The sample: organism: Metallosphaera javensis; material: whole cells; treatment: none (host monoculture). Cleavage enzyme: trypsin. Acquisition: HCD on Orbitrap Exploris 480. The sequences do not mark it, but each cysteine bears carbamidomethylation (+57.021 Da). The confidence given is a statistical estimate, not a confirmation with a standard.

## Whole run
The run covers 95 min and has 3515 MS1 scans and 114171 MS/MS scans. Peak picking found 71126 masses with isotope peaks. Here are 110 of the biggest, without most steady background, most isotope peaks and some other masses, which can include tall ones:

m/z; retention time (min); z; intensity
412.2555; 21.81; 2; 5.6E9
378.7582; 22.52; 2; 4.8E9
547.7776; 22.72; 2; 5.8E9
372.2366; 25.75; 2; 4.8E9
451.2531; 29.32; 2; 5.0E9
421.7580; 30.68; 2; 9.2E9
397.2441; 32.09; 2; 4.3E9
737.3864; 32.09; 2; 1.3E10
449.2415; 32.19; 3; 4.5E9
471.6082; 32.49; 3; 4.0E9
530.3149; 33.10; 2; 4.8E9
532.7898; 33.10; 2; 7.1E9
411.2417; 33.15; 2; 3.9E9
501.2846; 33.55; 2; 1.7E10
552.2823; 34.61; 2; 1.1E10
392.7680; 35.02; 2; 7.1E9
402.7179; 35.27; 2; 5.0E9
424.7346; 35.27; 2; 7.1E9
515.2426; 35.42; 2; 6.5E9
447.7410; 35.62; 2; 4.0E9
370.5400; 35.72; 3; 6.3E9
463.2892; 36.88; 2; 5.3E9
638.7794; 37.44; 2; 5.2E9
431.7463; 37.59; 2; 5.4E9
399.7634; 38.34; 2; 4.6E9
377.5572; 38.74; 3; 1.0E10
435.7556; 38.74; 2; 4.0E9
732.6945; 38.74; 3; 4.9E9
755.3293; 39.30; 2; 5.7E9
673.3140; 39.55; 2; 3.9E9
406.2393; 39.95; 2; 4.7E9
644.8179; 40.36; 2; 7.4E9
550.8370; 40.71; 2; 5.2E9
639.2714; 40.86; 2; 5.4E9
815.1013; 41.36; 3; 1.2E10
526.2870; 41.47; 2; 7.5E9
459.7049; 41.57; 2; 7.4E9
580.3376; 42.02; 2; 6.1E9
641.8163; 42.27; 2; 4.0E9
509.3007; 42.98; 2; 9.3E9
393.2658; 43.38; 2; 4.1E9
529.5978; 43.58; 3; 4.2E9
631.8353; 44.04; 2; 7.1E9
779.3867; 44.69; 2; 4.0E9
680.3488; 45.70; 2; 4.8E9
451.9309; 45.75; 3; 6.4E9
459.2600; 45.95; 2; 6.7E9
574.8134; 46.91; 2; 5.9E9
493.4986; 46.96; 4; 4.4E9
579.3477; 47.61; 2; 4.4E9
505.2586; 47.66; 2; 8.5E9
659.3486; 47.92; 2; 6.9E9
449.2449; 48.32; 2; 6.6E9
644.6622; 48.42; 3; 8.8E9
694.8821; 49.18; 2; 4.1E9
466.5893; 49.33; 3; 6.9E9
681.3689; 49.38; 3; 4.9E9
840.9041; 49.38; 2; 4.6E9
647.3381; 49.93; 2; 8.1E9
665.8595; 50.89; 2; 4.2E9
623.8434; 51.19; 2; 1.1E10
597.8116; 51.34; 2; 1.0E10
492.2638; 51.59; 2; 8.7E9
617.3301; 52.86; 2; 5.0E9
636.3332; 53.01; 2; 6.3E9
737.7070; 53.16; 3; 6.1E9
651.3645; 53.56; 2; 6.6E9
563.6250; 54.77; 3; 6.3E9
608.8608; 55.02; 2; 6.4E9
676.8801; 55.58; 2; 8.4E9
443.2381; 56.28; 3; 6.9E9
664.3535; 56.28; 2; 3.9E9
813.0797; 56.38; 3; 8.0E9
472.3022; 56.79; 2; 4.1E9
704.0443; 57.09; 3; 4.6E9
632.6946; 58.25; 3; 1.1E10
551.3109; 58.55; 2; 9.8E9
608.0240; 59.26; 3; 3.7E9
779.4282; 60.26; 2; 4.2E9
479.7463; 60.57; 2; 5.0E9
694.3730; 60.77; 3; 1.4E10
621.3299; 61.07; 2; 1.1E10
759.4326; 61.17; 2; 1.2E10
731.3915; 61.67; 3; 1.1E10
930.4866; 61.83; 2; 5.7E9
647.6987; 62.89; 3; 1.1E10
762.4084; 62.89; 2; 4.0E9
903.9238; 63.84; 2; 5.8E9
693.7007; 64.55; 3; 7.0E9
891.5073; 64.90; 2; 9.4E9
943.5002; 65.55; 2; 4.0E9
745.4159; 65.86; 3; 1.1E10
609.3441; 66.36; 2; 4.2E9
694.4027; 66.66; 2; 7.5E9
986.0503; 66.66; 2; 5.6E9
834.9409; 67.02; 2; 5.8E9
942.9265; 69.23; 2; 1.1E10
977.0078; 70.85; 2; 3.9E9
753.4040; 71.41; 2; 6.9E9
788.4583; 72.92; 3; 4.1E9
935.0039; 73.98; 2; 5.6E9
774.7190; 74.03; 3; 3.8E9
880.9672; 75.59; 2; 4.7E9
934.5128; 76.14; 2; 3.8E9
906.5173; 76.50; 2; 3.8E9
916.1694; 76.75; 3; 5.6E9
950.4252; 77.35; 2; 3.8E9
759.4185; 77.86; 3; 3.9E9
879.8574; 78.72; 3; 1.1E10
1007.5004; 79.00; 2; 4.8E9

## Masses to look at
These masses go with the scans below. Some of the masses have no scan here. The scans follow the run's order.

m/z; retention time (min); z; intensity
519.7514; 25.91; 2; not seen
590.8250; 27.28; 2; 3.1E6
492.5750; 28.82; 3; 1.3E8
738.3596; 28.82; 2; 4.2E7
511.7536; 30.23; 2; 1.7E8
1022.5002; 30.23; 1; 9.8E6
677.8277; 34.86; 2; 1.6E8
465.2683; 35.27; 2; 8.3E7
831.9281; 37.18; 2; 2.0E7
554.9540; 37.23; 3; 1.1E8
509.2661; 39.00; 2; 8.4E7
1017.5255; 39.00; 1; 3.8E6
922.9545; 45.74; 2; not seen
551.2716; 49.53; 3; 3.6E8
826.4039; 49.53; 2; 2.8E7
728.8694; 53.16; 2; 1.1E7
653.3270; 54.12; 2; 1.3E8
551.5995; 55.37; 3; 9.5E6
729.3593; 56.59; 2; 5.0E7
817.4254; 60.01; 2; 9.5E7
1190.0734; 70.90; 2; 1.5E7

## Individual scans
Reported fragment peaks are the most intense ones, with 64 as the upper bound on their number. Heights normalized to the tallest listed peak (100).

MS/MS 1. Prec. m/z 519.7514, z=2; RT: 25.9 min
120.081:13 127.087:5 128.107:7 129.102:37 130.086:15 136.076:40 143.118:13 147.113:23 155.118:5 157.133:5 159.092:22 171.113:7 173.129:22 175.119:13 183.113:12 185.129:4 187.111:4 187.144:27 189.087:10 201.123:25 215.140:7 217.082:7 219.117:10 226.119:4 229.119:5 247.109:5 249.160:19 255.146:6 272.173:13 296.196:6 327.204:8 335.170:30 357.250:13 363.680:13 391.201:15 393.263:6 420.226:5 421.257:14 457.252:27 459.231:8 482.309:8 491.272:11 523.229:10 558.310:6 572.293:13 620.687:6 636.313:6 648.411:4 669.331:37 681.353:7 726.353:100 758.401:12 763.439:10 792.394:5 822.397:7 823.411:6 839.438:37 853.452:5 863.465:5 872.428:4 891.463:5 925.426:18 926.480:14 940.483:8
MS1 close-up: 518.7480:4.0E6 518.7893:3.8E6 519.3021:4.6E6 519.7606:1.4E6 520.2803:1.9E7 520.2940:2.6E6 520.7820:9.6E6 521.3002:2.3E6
Fragment ions: y1 +K 147.113; y7 792.394; y8 +V 891.463; b2 +M[Oxidation]V 247.109; y1-H2O 129.102; y1-NH3 130.086; b2-CH4SO 183.113; a2 219.117
Candidates: {"M[Oxidation]VEMTGINK": "90%"}

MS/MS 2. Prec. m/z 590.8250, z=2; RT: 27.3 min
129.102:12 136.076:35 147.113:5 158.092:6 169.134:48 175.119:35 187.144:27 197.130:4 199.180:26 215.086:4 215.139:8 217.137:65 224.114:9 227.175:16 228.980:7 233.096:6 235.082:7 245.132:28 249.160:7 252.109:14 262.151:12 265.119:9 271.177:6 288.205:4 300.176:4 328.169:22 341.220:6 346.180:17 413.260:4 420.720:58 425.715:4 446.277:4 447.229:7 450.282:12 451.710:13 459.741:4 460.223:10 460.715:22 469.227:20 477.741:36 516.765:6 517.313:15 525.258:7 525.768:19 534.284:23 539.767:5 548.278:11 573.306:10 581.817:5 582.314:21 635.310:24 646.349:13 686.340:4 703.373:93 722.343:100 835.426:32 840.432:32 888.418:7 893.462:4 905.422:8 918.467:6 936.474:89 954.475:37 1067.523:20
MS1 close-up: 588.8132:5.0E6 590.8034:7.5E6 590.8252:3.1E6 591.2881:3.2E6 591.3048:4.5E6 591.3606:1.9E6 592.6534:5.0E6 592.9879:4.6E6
Fragment ions: y1 +R 175.119; y2 +I 288.205; y4 +SA 446.277; y5 +A 517.313; y6 +E 646.349; y7 +G 703.373; y8 +H 840.432; y8^2+ 420.720; y9 +N 954.475; y9^2+ 477.741; y10^2+ +L 534.284; b2 +IL 227.175; b3 +N 341.220; b9^2+ 447.229; y1-NH3 158.092; y2-NH3 271.177; y9-H2O 936.474; y9-NH3^2+ 469.227; y10-NH3^2+ 525.768; a2 199.180; parent-H2O^2+ 581.817; parent-NH3^2+ 582.314; NH-CO internal 224.114; NH internal 252.109
Candidates: {"ILNHGEASAIR": "99%"}

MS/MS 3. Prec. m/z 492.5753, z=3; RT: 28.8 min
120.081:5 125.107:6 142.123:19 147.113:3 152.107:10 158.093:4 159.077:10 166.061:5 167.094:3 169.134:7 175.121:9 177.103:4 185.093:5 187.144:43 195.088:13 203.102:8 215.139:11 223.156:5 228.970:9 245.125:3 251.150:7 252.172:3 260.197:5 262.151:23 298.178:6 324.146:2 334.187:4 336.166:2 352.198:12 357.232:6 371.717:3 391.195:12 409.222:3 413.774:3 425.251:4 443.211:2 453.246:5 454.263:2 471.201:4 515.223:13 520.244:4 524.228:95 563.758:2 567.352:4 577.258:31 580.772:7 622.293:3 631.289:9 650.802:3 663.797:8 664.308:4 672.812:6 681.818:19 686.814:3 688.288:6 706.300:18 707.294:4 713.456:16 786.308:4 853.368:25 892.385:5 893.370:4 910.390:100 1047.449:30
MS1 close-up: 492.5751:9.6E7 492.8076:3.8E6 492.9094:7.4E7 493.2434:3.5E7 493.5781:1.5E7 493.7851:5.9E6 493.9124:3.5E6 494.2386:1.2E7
Fragment ions: y1 +R 175.121; y2 +S 262.151; y3 +E 391.195; y5 +GE 577.258; y6 +E 706.300; y7 +F 853.368; y8 +G 910.390; y9 +H 1047.449; y9^2+ 524.228; y10^2+ +I 580.772; y11^2+ +T 631.289; y12^2+ +T 681.818; b2 +LT 215.139; y1-NH3 158.093; y2-NH3 245.125; y6-H2O 688.288; y8-H2O 892.385; y8-NH3 893.370; y9-H2O^2+ 515.223; y11-H2O^2+ 622.293; y12-H2O^2+ 672.812; b3-H2O 298.178; a2 187.144; HG-CO internal 167.094; TT-H2O internal 185.093; HG internal 195.088; TT internal 203.102; IH-CO internal 223.156; IH internal 251.150; TIH-H2O internal 334.187; TIH internal 352.198; TIHG internal 409.222; TTIH internal 453.246; HGFE internal 471.201; immonium F 120.081
Candidates: {"LTTIHGFEGEESR": "99%"}

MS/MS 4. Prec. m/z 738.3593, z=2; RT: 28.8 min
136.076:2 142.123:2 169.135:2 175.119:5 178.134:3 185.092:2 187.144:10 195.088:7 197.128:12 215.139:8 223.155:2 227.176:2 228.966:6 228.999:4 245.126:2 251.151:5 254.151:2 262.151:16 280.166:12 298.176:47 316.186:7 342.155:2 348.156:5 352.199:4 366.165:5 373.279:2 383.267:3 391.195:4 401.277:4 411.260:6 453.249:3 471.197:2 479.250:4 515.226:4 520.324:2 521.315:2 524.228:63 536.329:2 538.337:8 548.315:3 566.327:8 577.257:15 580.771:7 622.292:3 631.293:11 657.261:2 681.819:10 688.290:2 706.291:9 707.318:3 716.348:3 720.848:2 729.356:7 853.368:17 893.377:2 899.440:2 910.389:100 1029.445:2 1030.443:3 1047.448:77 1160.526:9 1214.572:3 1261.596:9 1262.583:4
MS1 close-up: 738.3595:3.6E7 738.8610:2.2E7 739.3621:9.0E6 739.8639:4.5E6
The same neutral mass as scan 3, at another charge and at about the same time. The peaks in common include scan 3's y5, y7, y8, y9, y9^2+, y10^2+, y11^2+ and y12^2+.
Fragment ions: y1 +R 175.119; y2 +S 262.151; y3 +E 391.195; y5 +GE 577.257; y7 +FE 853.368; y8 +G 910.389; y9 +H 1047.448; y9^2+ 524.228; y10 +I 1160.526; y10^2+ 580.771; y11^2+ +T 631.293; y12^2+ +T 681.819; b2 +LT 215.139; b3 +T 316.186; b5 +IH 566.327; b11 1214.572; y2-NH3 245.126; y6-H2O 688.290; y9-H2O 1029.445; y9-H2O^2+ 515.226; y11-H2O^2+ 622.292; b2-H2O 197.128; b3-H2O 298.176; b4-H2O 411.260; b5-H2O 548.315; a2 187.144; a5 538.337; parent-H2O^2+ 729.356; HG internal 195.088; IH-CO internal 223.155; IH internal 251.151; HGF internal 342.155; TIH internal 352.199; TTIH internal 453.249; HGFE internal 471.197
Candidates: {"LTTIHGFEGEESR": "99%"}

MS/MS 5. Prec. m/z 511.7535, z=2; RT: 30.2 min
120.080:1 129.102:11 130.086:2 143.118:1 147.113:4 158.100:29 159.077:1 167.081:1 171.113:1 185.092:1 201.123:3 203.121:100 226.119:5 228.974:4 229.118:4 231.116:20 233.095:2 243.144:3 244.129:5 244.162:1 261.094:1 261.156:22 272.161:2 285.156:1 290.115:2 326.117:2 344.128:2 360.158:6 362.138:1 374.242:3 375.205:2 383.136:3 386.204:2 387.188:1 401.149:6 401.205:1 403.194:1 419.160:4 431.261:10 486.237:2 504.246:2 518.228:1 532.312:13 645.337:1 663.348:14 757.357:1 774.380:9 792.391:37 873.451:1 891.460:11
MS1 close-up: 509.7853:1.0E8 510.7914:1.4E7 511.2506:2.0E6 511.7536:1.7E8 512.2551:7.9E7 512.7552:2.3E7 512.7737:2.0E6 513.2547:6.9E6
Against scan 1, the neutral mass is about 16.00 Da lighter. The peaks in common include that scan's y1, y7 and y8. Shifted by that mass: that scan's b2 to 231.116.
Fragment ions: y1 +K 147.113; y2 +N 261.156; y3 +I 374.242; y4 +G 431.261; y5 +T 532.312; y6 +M 663.348; y7 +E 792.391; y8 +V 891.460; b2 +MV 231.116; b3 +E 360.158; y1-H2O 129.102; y1-NH3 130.086; y2-H2O 243.144; y2-NH3 244.129; y6-H2O 645.337; y7-H2O 774.380; y8-H2O 873.451; a2 203.121; GI-CO internal 143.118; TG internal 159.077; GI internal 171.113; VE-CO internal 201.123; VE internal 229.118; MT internal 233.095; TGI internal 272.161; GIN internal 285.156; MTG internal 290.115; EMT-H2O internal 344.128; EMT internal 362.138; TGIN internal 386.204; EMTG internal 419.160
Candidates: {"MVEMTGINK": "99%"}

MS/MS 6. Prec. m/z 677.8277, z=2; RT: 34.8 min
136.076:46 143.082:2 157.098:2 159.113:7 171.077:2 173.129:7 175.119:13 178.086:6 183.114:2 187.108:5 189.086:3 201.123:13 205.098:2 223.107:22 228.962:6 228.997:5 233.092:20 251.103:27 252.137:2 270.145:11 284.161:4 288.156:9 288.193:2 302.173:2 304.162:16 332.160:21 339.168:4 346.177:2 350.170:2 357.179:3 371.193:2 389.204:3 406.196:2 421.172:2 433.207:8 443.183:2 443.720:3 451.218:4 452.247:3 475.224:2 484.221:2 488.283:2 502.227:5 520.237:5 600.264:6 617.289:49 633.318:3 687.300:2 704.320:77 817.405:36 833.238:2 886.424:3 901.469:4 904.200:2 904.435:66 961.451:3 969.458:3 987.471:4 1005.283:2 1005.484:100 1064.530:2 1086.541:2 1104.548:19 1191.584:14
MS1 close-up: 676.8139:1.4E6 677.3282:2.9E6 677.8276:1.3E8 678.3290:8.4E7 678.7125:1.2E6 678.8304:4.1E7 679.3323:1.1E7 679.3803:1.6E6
Fragment ions: no ion series assigned
Candidates: no peptide assigned

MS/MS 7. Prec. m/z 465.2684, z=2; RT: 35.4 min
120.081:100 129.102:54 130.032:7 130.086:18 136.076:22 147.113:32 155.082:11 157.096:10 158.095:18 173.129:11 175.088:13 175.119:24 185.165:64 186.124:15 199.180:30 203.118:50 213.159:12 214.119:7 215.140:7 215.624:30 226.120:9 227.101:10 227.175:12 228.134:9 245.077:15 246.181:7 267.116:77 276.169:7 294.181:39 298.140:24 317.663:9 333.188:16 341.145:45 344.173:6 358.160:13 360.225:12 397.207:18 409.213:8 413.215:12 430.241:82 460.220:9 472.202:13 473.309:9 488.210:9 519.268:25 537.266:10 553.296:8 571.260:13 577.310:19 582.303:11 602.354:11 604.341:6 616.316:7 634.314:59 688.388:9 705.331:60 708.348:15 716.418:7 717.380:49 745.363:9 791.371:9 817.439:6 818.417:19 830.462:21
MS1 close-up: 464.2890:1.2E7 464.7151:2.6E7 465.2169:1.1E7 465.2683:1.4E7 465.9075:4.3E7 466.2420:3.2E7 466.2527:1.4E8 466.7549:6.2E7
Fragment ions: no ion series assigned
Candidates: no peptide assigned

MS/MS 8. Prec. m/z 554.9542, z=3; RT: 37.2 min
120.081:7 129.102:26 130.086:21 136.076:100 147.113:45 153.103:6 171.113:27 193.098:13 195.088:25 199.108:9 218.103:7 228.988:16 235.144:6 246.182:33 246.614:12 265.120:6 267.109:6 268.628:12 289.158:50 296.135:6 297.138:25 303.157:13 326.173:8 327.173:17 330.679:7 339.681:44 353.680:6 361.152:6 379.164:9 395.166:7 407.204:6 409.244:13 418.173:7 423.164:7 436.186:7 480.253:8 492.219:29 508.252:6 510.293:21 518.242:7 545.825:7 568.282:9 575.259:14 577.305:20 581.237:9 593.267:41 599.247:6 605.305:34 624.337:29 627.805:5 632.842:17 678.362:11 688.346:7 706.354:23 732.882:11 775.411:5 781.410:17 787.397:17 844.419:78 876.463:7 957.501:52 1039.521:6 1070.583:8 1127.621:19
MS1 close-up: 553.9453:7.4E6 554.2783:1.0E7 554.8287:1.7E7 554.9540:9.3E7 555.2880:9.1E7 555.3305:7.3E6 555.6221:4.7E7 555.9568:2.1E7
Fragment ions: y1 +K 147.113; y2 +V 246.182; y3 +Y 409.244; y4 +T 510.293; y5 +N 624.337; y6 +Y 787.397; y7 +G 844.419; y8 +L 957.501; y9 +I 1070.583; y10 +G 1127.621; y11^2+ +H 632.842; y13^2+ +AE 732.882; y14^2+ +P 781.410; b2 +TP 199.108; b5^2+ +AEH 268.628; b6 +G 593.267; b6^2+ 297.138; b7 +I 706.354; b7^2+ 353.680; b9 +LG 876.463; b10 +Y 1039.521; b12^2+ +NT 627.805; y1-H2O 129.102; y1-NH3 130.086; b5-H2O 518.242; b6-H2O 575.259; b7-H2O 688.346; b11-H2O^2+ 568.282; a2 171.113; a7 678.362; HG internal 195.088; TY internal 265.120; EH internal 267.109; YNT-H2O internal 361.152; YNT internal 379.164; AEHG internal 395.166; GYNT internal 436.186; PAEHG internal 492.219; PAEHGI internal 605.305; immonium Y 136.076
Candidates: {"TPAEHGILGYNTYVK": "99%"}

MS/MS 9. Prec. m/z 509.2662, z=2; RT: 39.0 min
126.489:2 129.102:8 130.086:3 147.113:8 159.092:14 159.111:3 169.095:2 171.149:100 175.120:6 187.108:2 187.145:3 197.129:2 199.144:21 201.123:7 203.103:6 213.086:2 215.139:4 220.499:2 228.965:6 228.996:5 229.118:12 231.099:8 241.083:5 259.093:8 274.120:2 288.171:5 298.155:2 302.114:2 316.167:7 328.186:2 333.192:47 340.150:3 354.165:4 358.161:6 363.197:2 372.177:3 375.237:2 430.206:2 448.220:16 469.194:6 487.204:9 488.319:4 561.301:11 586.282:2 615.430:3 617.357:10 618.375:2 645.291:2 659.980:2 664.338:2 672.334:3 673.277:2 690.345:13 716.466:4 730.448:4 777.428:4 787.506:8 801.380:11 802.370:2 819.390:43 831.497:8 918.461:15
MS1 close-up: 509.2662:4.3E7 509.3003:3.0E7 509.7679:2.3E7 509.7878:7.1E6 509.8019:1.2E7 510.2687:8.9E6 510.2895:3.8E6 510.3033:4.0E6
Fragment ions: y1 +K 147.113; y2 +W 333.192; y3 +D 448.220; y4 +I 561.301; y5 +E 690.345; y6 +E 819.390; y7 +V 918.461; b2 +VV 199.144; b3 +E 328.186; y1-H2O 129.102; y1-NH3 130.086; y2-NH3 316.167; y3-H2O 430.206; y5-H2O 672.334; y6-H2O 801.380; y6-NH3 802.370; a2 171.149; VE-CO internal 201.123; VE internal 229.118; EE-CO internal 231.099; EE-H2O internal 241.083; EE internal 259.093; DW-CO internal 274.120; DW internal 302.114; VEE-H2O internal 340.150; EEI-H2O internal 354.165; VEE internal 358.161; EEI internal 372.177; EEID internal 487.204; immonium W 159.092
Candidates: {"VVEEIDWK": "98%"}

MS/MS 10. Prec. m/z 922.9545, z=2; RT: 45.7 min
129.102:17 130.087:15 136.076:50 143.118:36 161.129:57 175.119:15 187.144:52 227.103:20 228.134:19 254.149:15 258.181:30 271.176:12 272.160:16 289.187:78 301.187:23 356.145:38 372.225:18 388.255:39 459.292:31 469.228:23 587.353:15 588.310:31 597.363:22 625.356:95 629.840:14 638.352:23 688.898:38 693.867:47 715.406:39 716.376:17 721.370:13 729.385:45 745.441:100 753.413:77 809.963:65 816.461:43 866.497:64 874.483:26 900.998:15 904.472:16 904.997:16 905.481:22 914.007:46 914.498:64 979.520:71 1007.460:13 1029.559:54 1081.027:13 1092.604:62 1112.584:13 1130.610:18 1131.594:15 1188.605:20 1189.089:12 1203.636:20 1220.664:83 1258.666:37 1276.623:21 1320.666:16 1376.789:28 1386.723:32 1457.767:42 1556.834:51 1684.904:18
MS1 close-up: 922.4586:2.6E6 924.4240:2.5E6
Fragment ions: y9 1007.460; y12 +TLV 1320.666; y1-H2O 129.102; y1-NH3 130.087; b6-NH3 721.370; immonium Y 136.076
Candidates: {"NFYVTLVSQDGREGMK via the M+1 peak": "60%"}

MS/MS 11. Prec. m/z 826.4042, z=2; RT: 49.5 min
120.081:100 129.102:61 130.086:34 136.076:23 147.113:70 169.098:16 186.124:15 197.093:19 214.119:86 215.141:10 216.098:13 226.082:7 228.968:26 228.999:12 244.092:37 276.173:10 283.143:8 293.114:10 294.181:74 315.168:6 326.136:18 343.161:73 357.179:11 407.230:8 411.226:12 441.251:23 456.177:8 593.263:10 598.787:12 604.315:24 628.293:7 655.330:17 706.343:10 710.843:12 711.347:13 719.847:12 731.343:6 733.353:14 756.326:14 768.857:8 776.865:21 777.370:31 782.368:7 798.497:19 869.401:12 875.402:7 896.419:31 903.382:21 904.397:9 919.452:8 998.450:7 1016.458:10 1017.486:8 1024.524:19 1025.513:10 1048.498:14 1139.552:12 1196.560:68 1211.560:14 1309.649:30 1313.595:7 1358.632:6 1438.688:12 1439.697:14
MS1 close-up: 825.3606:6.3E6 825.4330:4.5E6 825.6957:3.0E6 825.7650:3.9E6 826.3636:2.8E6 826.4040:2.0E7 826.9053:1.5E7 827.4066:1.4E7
Fragment ions: y1 +K 147.113; y2 +F 294.181; y3 +F 441.251; y4 +Y 604.315; y5 +E 733.353; y6 +Y 896.419; y7 +K 1024.524; y8 +D 1139.552; y9 +G 1196.560; y9^2+ 598.787; y10 +L 1309.649; y10^2+ 655.330; y11 +E 1438.688; y11^2+ 719.847; y12^2+ +N 776.865; b2 +VN 214.119; b3 +E 343.161; b6 +LGD 628.293; b8 +KY 919.452; b9 +E 1048.498; b10 +Y 1211.560; b11 +F 1358.632; y1-H2O 129.102; y1-NH3 130.086; y2-H2O 276.173; y11-H2O^2+ 710.843; b2-NH3 197.093; b3-NH3 326.136; a2 186.124; a3 315.168; NE-CO internal 216.098; NE-H2O internal 226.082; NE internal 244.092; YE internal 293.114; NEL internal 357.179; YEY internal 456.177; immonium F 120.081; immonium Y 136.076; y11-H2O^2+ 13C 711.347; y12^2+ 13C 777.370; y11 13C 1439.697
Candidates: {"VNELGDKYEYFFK": "99%"}

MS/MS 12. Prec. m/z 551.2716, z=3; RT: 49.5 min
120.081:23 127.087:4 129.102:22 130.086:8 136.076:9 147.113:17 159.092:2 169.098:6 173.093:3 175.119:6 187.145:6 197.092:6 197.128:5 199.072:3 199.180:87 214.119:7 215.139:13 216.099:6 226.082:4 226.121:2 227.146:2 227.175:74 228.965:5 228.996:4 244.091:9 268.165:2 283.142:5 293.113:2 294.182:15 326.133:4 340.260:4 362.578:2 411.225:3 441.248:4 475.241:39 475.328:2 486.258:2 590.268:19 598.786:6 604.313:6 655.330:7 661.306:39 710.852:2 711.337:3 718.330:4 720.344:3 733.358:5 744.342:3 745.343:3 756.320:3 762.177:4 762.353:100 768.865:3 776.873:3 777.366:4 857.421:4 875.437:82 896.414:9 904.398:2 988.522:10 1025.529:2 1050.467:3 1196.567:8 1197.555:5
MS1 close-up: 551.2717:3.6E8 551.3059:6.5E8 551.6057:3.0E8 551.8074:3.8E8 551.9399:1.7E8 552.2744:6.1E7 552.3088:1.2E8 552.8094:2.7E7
Same neutral mass as scan 11, in a different charge state and at about the same time. Shared peaks include that scan's y3, y4, y5, y6, y9, y9^2+, y10^2+ and y12^2+.
Fragment ions: y1 +K 147.113; y2 +F 294.182; y3 +F 441.248; y4 +Y 604.313; y5 +E 733.358; y6 +Y 896.414; y9 +GDK 1196.567; y9^2+ 598.786; y10^2+ +L 655.330; y12^2+ +NE 776.873; b2 +VN 214.119; y1-H2O 129.102; y1-NH3 130.086; y9-NH3^2+ 590.268; y11-H2O^2+ 710.852; y11-NH3^2+ 711.337; b2-NH3 197.092; b3-NH3 326.133; b12-H2O^2+ 744.342; immonium F 120.081; immonium Y 136.076
Candidates: {"VNELGDKYEYFFK": "99%"}
Probable second peptide in the scan: LLITADGGWR, 2+, precursor 551.31. Ions: y1 175.119; b2 227.175; b3 340.260; y4 475.241; y6 661.306; y7 762.353; y8 875.437; y9 988.522

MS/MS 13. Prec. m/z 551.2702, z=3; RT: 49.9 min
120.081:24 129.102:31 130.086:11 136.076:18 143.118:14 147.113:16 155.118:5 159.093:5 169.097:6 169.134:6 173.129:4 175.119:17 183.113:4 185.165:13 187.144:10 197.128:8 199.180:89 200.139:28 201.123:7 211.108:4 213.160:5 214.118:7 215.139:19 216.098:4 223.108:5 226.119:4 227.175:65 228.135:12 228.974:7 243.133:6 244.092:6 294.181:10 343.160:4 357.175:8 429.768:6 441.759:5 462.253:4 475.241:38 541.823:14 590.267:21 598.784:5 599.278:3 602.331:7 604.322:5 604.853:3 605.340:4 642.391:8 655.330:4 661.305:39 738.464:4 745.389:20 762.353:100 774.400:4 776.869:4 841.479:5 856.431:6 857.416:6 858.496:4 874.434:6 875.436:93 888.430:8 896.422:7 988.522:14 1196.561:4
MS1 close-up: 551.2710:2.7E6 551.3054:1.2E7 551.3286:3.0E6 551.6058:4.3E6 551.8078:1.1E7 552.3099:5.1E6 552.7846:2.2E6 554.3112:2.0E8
The same precursor as scan 12 and at about the same time. The peaks in common include scan 12's y1, y2, y4, y6, y9, y9^2+, y10^2+ and y12^2+.
Fragment ions: y1 +K 147.113; y2 +F 294.181; y4 +YF 604.322; y6 +YE 896.422; y9 +GDK 1196.561; y9^2+ 598.784; y10^2+ +L 655.330; y12^2+ +NE 776.869; b2 +VN 214.118; b3 +E 343.160; y1-H2O 129.102; y1-NH3 130.086; y9-NH3^2+ 590.267; immonium F 120.081; immonium Y 136.076
Candidates: {"VNELGDKYEYFFK": "99%"}
Probable second peptide in the scan: LLITADGGWR, 2+, precursor 551.31. Ions: y1 175.119; b2 227.175; y4 475.241; y6 661.305; y7 762.353; y8 875.436; y9 988.522

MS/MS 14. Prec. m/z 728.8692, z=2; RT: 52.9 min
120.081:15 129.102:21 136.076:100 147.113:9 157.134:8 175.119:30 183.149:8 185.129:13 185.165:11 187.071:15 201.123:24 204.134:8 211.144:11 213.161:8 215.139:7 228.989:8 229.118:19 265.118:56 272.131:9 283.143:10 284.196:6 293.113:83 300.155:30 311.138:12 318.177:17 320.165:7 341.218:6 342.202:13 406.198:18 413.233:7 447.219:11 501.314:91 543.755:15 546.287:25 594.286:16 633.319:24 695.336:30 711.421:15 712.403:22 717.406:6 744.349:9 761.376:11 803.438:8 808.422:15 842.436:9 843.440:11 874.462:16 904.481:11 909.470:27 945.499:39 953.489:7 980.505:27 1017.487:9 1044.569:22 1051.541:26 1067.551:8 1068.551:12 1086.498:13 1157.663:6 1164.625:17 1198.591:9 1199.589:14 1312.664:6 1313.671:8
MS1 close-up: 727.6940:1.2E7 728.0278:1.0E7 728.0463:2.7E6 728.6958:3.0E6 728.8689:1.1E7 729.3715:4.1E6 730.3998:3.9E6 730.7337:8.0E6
Fragment ions: y1 +K 147.113; y2 +G 204.134; y3 +N 318.177; y4 +E 447.219; y5 +F 594.286; y6 +T 695.336; y7 +I 808.422; y8 +T 909.470; y9 +A 980.505; y10 +A 1051.541; y11 +L 1164.625; b2 +YE 293.113; b3 +L 406.198; y1-H2O 129.102; a2 265.118; LA-CO internal 157.134; LA internal 185.129; TI internal 215.139; immonium F 120.081; immonium Y 136.076
Candidates: {"YELAATITFENGK": "99%"}

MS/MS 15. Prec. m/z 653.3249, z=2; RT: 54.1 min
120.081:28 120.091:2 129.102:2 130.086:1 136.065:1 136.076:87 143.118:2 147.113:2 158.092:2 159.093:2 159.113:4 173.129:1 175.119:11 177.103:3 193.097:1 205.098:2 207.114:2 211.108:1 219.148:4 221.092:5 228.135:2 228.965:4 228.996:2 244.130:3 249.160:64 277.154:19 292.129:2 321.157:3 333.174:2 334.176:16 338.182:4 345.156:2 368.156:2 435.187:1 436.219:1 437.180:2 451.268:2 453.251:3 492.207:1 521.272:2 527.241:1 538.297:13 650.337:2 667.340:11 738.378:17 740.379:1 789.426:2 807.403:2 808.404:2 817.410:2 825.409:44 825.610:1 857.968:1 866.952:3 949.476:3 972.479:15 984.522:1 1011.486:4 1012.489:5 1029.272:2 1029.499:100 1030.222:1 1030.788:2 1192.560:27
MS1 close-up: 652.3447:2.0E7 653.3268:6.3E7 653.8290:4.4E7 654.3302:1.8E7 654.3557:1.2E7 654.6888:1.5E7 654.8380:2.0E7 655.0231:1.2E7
Fragment ions: y1 +R 175.119; y2 +Y 338.182; y3 +I 451.268; y4 +S 538.297; y5 +E 667.340; y6 +A 738.378; y7 +S 825.409; y8 +F 972.479; y9 +G 1029.499; y10 +Y 1192.560; b2 +IY 277.154; b3 +G 334.176; y1-NH3 158.092; y2-NH3 321.157; y4-NH3 521.272; y7-H2O 807.403; y9-H2O 1011.486; a2 249.160; GF-CO internal 177.103; YG-CO internal 193.097; GF internal 205.098; YG internal 221.092; GFS internal 292.129; FSAE internal 435.187; immonium F 120.081; immonium Y 136.076; y7-H2O 13C 808.404; y9-H2O 13C 1012.489
Candidates: {"IYGFSAESIYR": "99%"}

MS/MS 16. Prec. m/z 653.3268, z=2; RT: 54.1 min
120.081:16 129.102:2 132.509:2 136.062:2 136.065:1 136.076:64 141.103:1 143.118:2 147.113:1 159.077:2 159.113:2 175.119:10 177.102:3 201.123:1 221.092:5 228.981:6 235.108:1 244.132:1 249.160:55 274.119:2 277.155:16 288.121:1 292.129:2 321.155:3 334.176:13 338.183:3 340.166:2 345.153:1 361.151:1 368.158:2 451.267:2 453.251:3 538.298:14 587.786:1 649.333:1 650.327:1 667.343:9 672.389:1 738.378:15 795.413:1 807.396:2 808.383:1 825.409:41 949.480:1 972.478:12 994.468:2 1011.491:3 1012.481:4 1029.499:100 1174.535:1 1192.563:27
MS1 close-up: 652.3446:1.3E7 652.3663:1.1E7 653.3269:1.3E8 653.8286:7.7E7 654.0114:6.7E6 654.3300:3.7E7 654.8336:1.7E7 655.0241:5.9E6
Same precursor as scan 15 and at about the same time. Shared peaks include scan 15's y3, y4, y5, y6, y7, y8, y9 and y10.
Fragment ions: y1 +R 175.119; y2 +Y 338.183; y3 +I 451.267; y4 +S 538.298; y5 +E 667.343; y6 +A 738.378; y7 +S 825.409; y8 +F 972.478; y9 +G 1029.499; y10 +Y 1192.563; b2 +IY 277.155; b3 +G 334.176; y2-NH3 321.155; y5-H2O 649.333; y7-H2O 807.396; y7-NH3 808.383; y9-H2O 1011.491; y9-NH3 1012.481; y10-H2O^2+ 587.786; a2 249.160; SA internal 159.077; SI internal 201.123; YG internal 221.092; FS internal 235.108; GFS-H2O internal 274.119; SAE internal 288.121; GFS internal 292.129; YGF internal 368.158; immonium F 120.081; immonium Y 136.076
Candidates: {"IYGFSAESIYR": "99%"}

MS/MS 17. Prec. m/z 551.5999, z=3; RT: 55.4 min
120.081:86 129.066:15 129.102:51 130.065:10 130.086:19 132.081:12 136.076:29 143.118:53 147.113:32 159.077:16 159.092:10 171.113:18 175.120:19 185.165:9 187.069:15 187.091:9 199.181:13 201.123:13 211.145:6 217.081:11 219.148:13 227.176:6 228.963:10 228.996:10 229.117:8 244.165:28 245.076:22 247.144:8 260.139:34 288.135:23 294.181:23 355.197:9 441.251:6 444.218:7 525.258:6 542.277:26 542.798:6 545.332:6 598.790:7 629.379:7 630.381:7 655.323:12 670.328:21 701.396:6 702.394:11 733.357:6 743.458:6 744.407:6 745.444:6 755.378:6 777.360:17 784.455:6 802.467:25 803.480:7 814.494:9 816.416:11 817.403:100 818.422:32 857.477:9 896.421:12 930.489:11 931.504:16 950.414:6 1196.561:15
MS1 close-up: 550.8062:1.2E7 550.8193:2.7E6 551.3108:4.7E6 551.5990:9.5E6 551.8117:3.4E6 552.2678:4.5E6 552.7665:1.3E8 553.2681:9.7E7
Relative to scan 11, the neutral mass is about 0.98 Da heavier. Shared peaks include that scan's y1, y2, y3, y5, y6, y9, y9^2+ and y10^2+. Moved by the same mass, divided by the ion's charge: scan 11's y12^2+ to 777.360.
Fragment ions: y1 +K 147.113; y2 +F 294.181; y3 +F 441.251; y5 +EY 733.357; y6 +Y 896.421; y9 +GDK 1196.561; y9^2+ 598.790; y10^2+ +L 655.323; y12^2+ +N[Deamidated]E 777.360; y1-H2O 129.102; y1-NH3 130.086; immonium F 120.081; immonium Y 136.076
Candidates: {"VN[Deamidated]ELGDKYEYFFK": "98%"}

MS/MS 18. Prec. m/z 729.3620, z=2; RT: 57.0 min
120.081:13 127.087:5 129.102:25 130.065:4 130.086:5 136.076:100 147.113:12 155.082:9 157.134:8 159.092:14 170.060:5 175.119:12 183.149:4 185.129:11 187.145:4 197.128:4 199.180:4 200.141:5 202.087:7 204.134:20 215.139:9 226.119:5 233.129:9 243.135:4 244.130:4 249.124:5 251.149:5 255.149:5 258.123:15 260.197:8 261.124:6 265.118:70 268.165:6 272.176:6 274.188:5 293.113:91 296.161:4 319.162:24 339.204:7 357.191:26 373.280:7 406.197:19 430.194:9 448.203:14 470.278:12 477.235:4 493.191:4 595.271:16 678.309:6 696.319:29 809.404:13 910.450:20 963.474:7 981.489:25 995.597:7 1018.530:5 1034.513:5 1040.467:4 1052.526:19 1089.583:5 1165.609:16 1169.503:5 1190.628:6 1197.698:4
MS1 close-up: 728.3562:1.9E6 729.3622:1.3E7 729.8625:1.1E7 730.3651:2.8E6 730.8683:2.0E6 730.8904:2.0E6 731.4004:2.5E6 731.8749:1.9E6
Compared with scan 14, this peptide measures about 0.99 Da heavier. The peaks in common include that scan's b2, b3, y1 and y2. Moved by the same mass: that scan's y3 to 319.162, y4 to 448.203, y5 to 595.271, y6 to 696.319, y7 to 809.404.
Fragment ions: y1 +K 147.113; y2 +G 204.134; y3 +N[Deamidated] 319.162; y4 +E 448.203; y5 +F 595.271; y6 +T 696.319; y7 +I 809.404; y8 +T 910.450; y9 +A 981.489; y10 +A 1052.526; y11 +L 1165.609; b2 +YE 293.113; b3 +L 406.197; b4 +A 477.235; y1-H2O 129.102; y1-NH3 130.086; y4-H2O 430.194; y6-H2O 678.309; y9-H2O 963.474; y10-H2O 1034.513; a2 265.118; LA-CO internal 157.134; LA internal 185.129; TI-CO internal 187.145; TI-H2O internal 197.128; TI internal 215.139; AAT-H2O internal 226.119; EL internal 243.135; AAT internal 244.130; TF internal 249.124; TFEN[Deamidated] internal 493.191; immonium F 120.081; immonium Y 136.076
Candidates: {"YELAATITFEN[Deamidated]GK": "99%"}

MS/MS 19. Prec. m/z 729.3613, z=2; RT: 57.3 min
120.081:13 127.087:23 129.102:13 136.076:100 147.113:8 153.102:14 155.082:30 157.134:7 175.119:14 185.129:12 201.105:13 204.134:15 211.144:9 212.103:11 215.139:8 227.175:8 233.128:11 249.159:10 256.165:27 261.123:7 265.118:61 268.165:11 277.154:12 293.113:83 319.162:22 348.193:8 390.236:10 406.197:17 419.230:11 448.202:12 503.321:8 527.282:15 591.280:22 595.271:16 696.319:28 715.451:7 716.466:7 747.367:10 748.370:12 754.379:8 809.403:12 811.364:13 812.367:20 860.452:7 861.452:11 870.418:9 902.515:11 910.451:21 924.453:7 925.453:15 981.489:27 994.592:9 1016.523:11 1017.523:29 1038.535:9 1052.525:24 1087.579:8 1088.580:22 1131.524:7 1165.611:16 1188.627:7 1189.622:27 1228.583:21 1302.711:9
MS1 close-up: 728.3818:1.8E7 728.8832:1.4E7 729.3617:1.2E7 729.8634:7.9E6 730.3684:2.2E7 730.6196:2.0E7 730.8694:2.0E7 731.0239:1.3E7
Same precursor as scan 18 and at about the same time. Recurring here: scan 18's y4, y5, y6, y7, y8, y9, y10 and y11.
Fragment ions: y1 +K 147.113; y2 +G 204.134; y3 +N[Deamidated] 319.162; y4 +E 448.202; y5 +F 595.271; y6 +T 696.319; y7 +I 809.403; y8 +T 910.451; y9 +A 981.489; y10 +A 1052.525; y11 +L 1165.611; b2 +YE 293.113; b3 +L 406.197; y1-H2O 129.102; a2 265.118; LA-CO internal 157.134; LA internal 185.129; TI internal 215.139; LAA internal 256.165; immonium F 120.081; immonium Y 136.076
Candidates: {"YELAATITFEN[Deamidated]GK": "99%"}

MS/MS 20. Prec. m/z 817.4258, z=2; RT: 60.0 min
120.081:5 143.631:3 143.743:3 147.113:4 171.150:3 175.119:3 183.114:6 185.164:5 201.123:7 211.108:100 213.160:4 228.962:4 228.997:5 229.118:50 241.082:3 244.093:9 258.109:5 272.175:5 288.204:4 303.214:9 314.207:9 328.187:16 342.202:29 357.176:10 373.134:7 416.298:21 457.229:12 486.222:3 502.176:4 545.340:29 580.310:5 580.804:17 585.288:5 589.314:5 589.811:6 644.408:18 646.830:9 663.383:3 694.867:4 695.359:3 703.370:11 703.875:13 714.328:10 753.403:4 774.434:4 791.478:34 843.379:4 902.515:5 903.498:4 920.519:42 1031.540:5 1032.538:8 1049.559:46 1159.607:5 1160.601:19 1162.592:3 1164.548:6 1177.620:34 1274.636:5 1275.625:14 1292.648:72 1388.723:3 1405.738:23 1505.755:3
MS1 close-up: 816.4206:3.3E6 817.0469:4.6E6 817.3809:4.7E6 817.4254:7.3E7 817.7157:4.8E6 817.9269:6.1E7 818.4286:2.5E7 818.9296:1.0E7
Fragment ions: y1 +K 147.113; y2 +R 303.214; y3 +L 416.298; y4 +E 545.340; y5 +V 644.408; y6 +F 791.478; y7 +E 920.519; y8 +E 1049.559; y9 +Q 1177.620; y9^2+ 589.314; y10 +D 1292.648; y10^2+ 646.830; y11 +L 1405.738; y11^2+ 703.370; b2 +[Acetyl]-SV 229.118; b3 +L 342.202; b4 +D 457.229; b5 +Q 585.288; b6 +E 714.328; b7 +E 843.379; y7-H2O 902.515; y7-NH3 903.498; y8-NH3 1032.538; y9-H2O 1159.607; y9-NH3 1160.601; y9-H2O^2+ 580.310; y9-NH3^2+ 580.804; y10-H2O 1274.636; y10-NH3 1275.625; b2-H2O 211.108; a2 201.123; a3 314.207; VL-CO internal 185.164; VL internal 213.160; DQ internal 244.093; QE internal 258.109; VLD internal 328.187; LDQ internal 357.176; DQE internal 373.134; LDQE internal 486.222; DQEE internal 502.176; immonium F 120.081; y9^2+ 13C 589.811; y11^2+ 13C 703.875
Candidates: {"[Acetyl]-SVLDQEEFVELRK": "99%"}

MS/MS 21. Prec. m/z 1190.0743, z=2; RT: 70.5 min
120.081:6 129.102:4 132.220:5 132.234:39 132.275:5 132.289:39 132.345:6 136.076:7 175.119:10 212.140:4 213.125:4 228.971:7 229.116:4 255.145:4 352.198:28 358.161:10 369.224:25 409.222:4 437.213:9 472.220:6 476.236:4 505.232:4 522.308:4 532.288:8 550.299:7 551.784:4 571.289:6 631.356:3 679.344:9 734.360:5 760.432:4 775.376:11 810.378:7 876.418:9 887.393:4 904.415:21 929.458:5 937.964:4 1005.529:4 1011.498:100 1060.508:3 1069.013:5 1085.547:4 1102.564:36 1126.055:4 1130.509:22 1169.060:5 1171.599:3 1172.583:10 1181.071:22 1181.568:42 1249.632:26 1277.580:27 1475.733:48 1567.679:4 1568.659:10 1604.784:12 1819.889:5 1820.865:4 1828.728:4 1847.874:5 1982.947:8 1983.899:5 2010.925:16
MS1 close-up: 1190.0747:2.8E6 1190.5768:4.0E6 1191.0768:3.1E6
Fragment ions: y1 +R 175.119; y3 +PP 369.224; y4 +Y 532.288; y5 +V 631.356; y9 1102.564; y9^2+ 551.784; y10 +F 1249.632; y12 +PE 1475.733; y13 +E 1604.784; y15^2+ +NR 937.964; y16^2+ +F 1011.498; y17^2+ +D 1069.013; b3 +[Acetyl]-SLD 358.161; b4 +F 505.232; b6 +NR 775.376; b7 +E 904.415; b9 +PE 1130.509; b10 +F 1277.580; b15 1847.874; b16 +Y 2010.925; y2-NH3 255.145; y3-NH3 352.198; y9-NH3 1085.547; y15-NH3^2+ 929.458; y17-NH3^2+ 1060.508; b7-NH3 887.393; a7 876.418; parent-H2O^2+ 1181.071; parent-NH3^2+ 1181.568; LD internal 229.116; PPYN internal 472.220; PPYNV internal 571.289; immonium F 120.081; immonium Y 136.076
Candidates: {"[Acetyl]-SLDFNREPEFPPYNVYPPR": "99%"}

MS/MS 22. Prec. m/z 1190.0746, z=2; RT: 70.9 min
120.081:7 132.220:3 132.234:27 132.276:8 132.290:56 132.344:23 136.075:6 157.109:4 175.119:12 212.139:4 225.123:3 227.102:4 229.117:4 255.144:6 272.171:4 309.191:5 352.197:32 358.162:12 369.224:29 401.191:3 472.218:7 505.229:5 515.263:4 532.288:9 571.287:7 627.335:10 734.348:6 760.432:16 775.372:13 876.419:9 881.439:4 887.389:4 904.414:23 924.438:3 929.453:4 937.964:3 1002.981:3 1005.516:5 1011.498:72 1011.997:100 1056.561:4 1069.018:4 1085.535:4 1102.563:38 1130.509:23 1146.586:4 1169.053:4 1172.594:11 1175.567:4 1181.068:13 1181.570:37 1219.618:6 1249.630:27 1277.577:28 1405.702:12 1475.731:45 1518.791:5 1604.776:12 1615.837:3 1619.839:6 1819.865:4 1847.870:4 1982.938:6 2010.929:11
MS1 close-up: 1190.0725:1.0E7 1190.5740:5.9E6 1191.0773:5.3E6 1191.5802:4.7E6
The same precursor as scan 21 and at about the same time. Shared peaks include that scan's y4, y9, y10, y12, y13, y15^2+, y16^2+ and y17^2+.
Fragment ions: y1 +R 175.119; y2 +P 272.171; y3 +P 369.224; y4 +Y 532.288; y8 1005.516; y9 +P 1102.563; y10 +F 1249.630; y12 +PE 1475.731; y13 +E 1604.776; y15^2+ +NR 937.964; y16^2+ +F 1011.498; y17^2+ +D 1069.018; b3 +[Acetyl]-SLD 358.162; b4 +F 505.229; b6 +NR 775.372; b7 +E 904.414; b9 +PE 1130.509; b10 +F 1277.577; b15 1847.870; b15^2+ 924.438; b16 +Y 2010.929; y1-H2O 157.109; y2-NH3 255.144; y3-NH3 352.197; y4-NH3 515.263; y9-NH3 1085.535; y15-NH3^2+ 929.453; y16-NH3^2+ 1002.981; b2-H2O 225.123; b7-NH3 887.389; a7 876.419; a15 1819.865; a16 1982.938; parent-H2O^2+ 1181.068; parent-NH3^2+ 1181.570; EP internal 227.102; LD internal 229.117; PPYN internal 472.218; PPYNV internal 571.287; PPYNVY internal 734.348; immonium F 120.081; immonium Y 136.075; y16^2+ 13C 1011.997
Candidates: {"[Acetyl]-SLDFNREPEFPPYNVYPPR": "99%"}

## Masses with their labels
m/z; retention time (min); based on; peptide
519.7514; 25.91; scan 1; M[Oxidation]VEMTGINK
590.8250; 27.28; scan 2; ILNHGEASAIR
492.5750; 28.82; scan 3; LTTIHGFEGEESR
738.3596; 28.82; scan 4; LTTIHGFEGEESR
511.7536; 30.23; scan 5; MVEMTGINK
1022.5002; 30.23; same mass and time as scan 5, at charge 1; MVEMTGINK
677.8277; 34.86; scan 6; not assigned
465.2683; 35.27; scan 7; not assigned
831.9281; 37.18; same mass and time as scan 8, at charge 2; TPAEHGILGYNTYVK
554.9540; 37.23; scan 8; TPAEHGILGYNTYVK
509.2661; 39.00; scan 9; VVEEIDWK
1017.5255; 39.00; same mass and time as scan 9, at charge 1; VVEEIDWK
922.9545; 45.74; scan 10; NFYVTLVSQDGREGMK via the M+1 peak (uncertain)
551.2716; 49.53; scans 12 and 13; VNELGDKYEYFFK
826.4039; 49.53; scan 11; VNELGDKYEYFFK
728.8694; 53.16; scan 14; YELAATITFENGK
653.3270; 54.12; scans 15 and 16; IYGFSAESIYR
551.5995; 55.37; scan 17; VN[Deamidated]ELGDKYEYFFK
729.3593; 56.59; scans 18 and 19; YELAATITFEN[Deamidated]GK
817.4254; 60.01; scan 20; [Acetyl]-SVLDQEEFVELRK
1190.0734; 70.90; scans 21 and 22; [Acetyl]-SLDFNREPEFPPYNVYPPR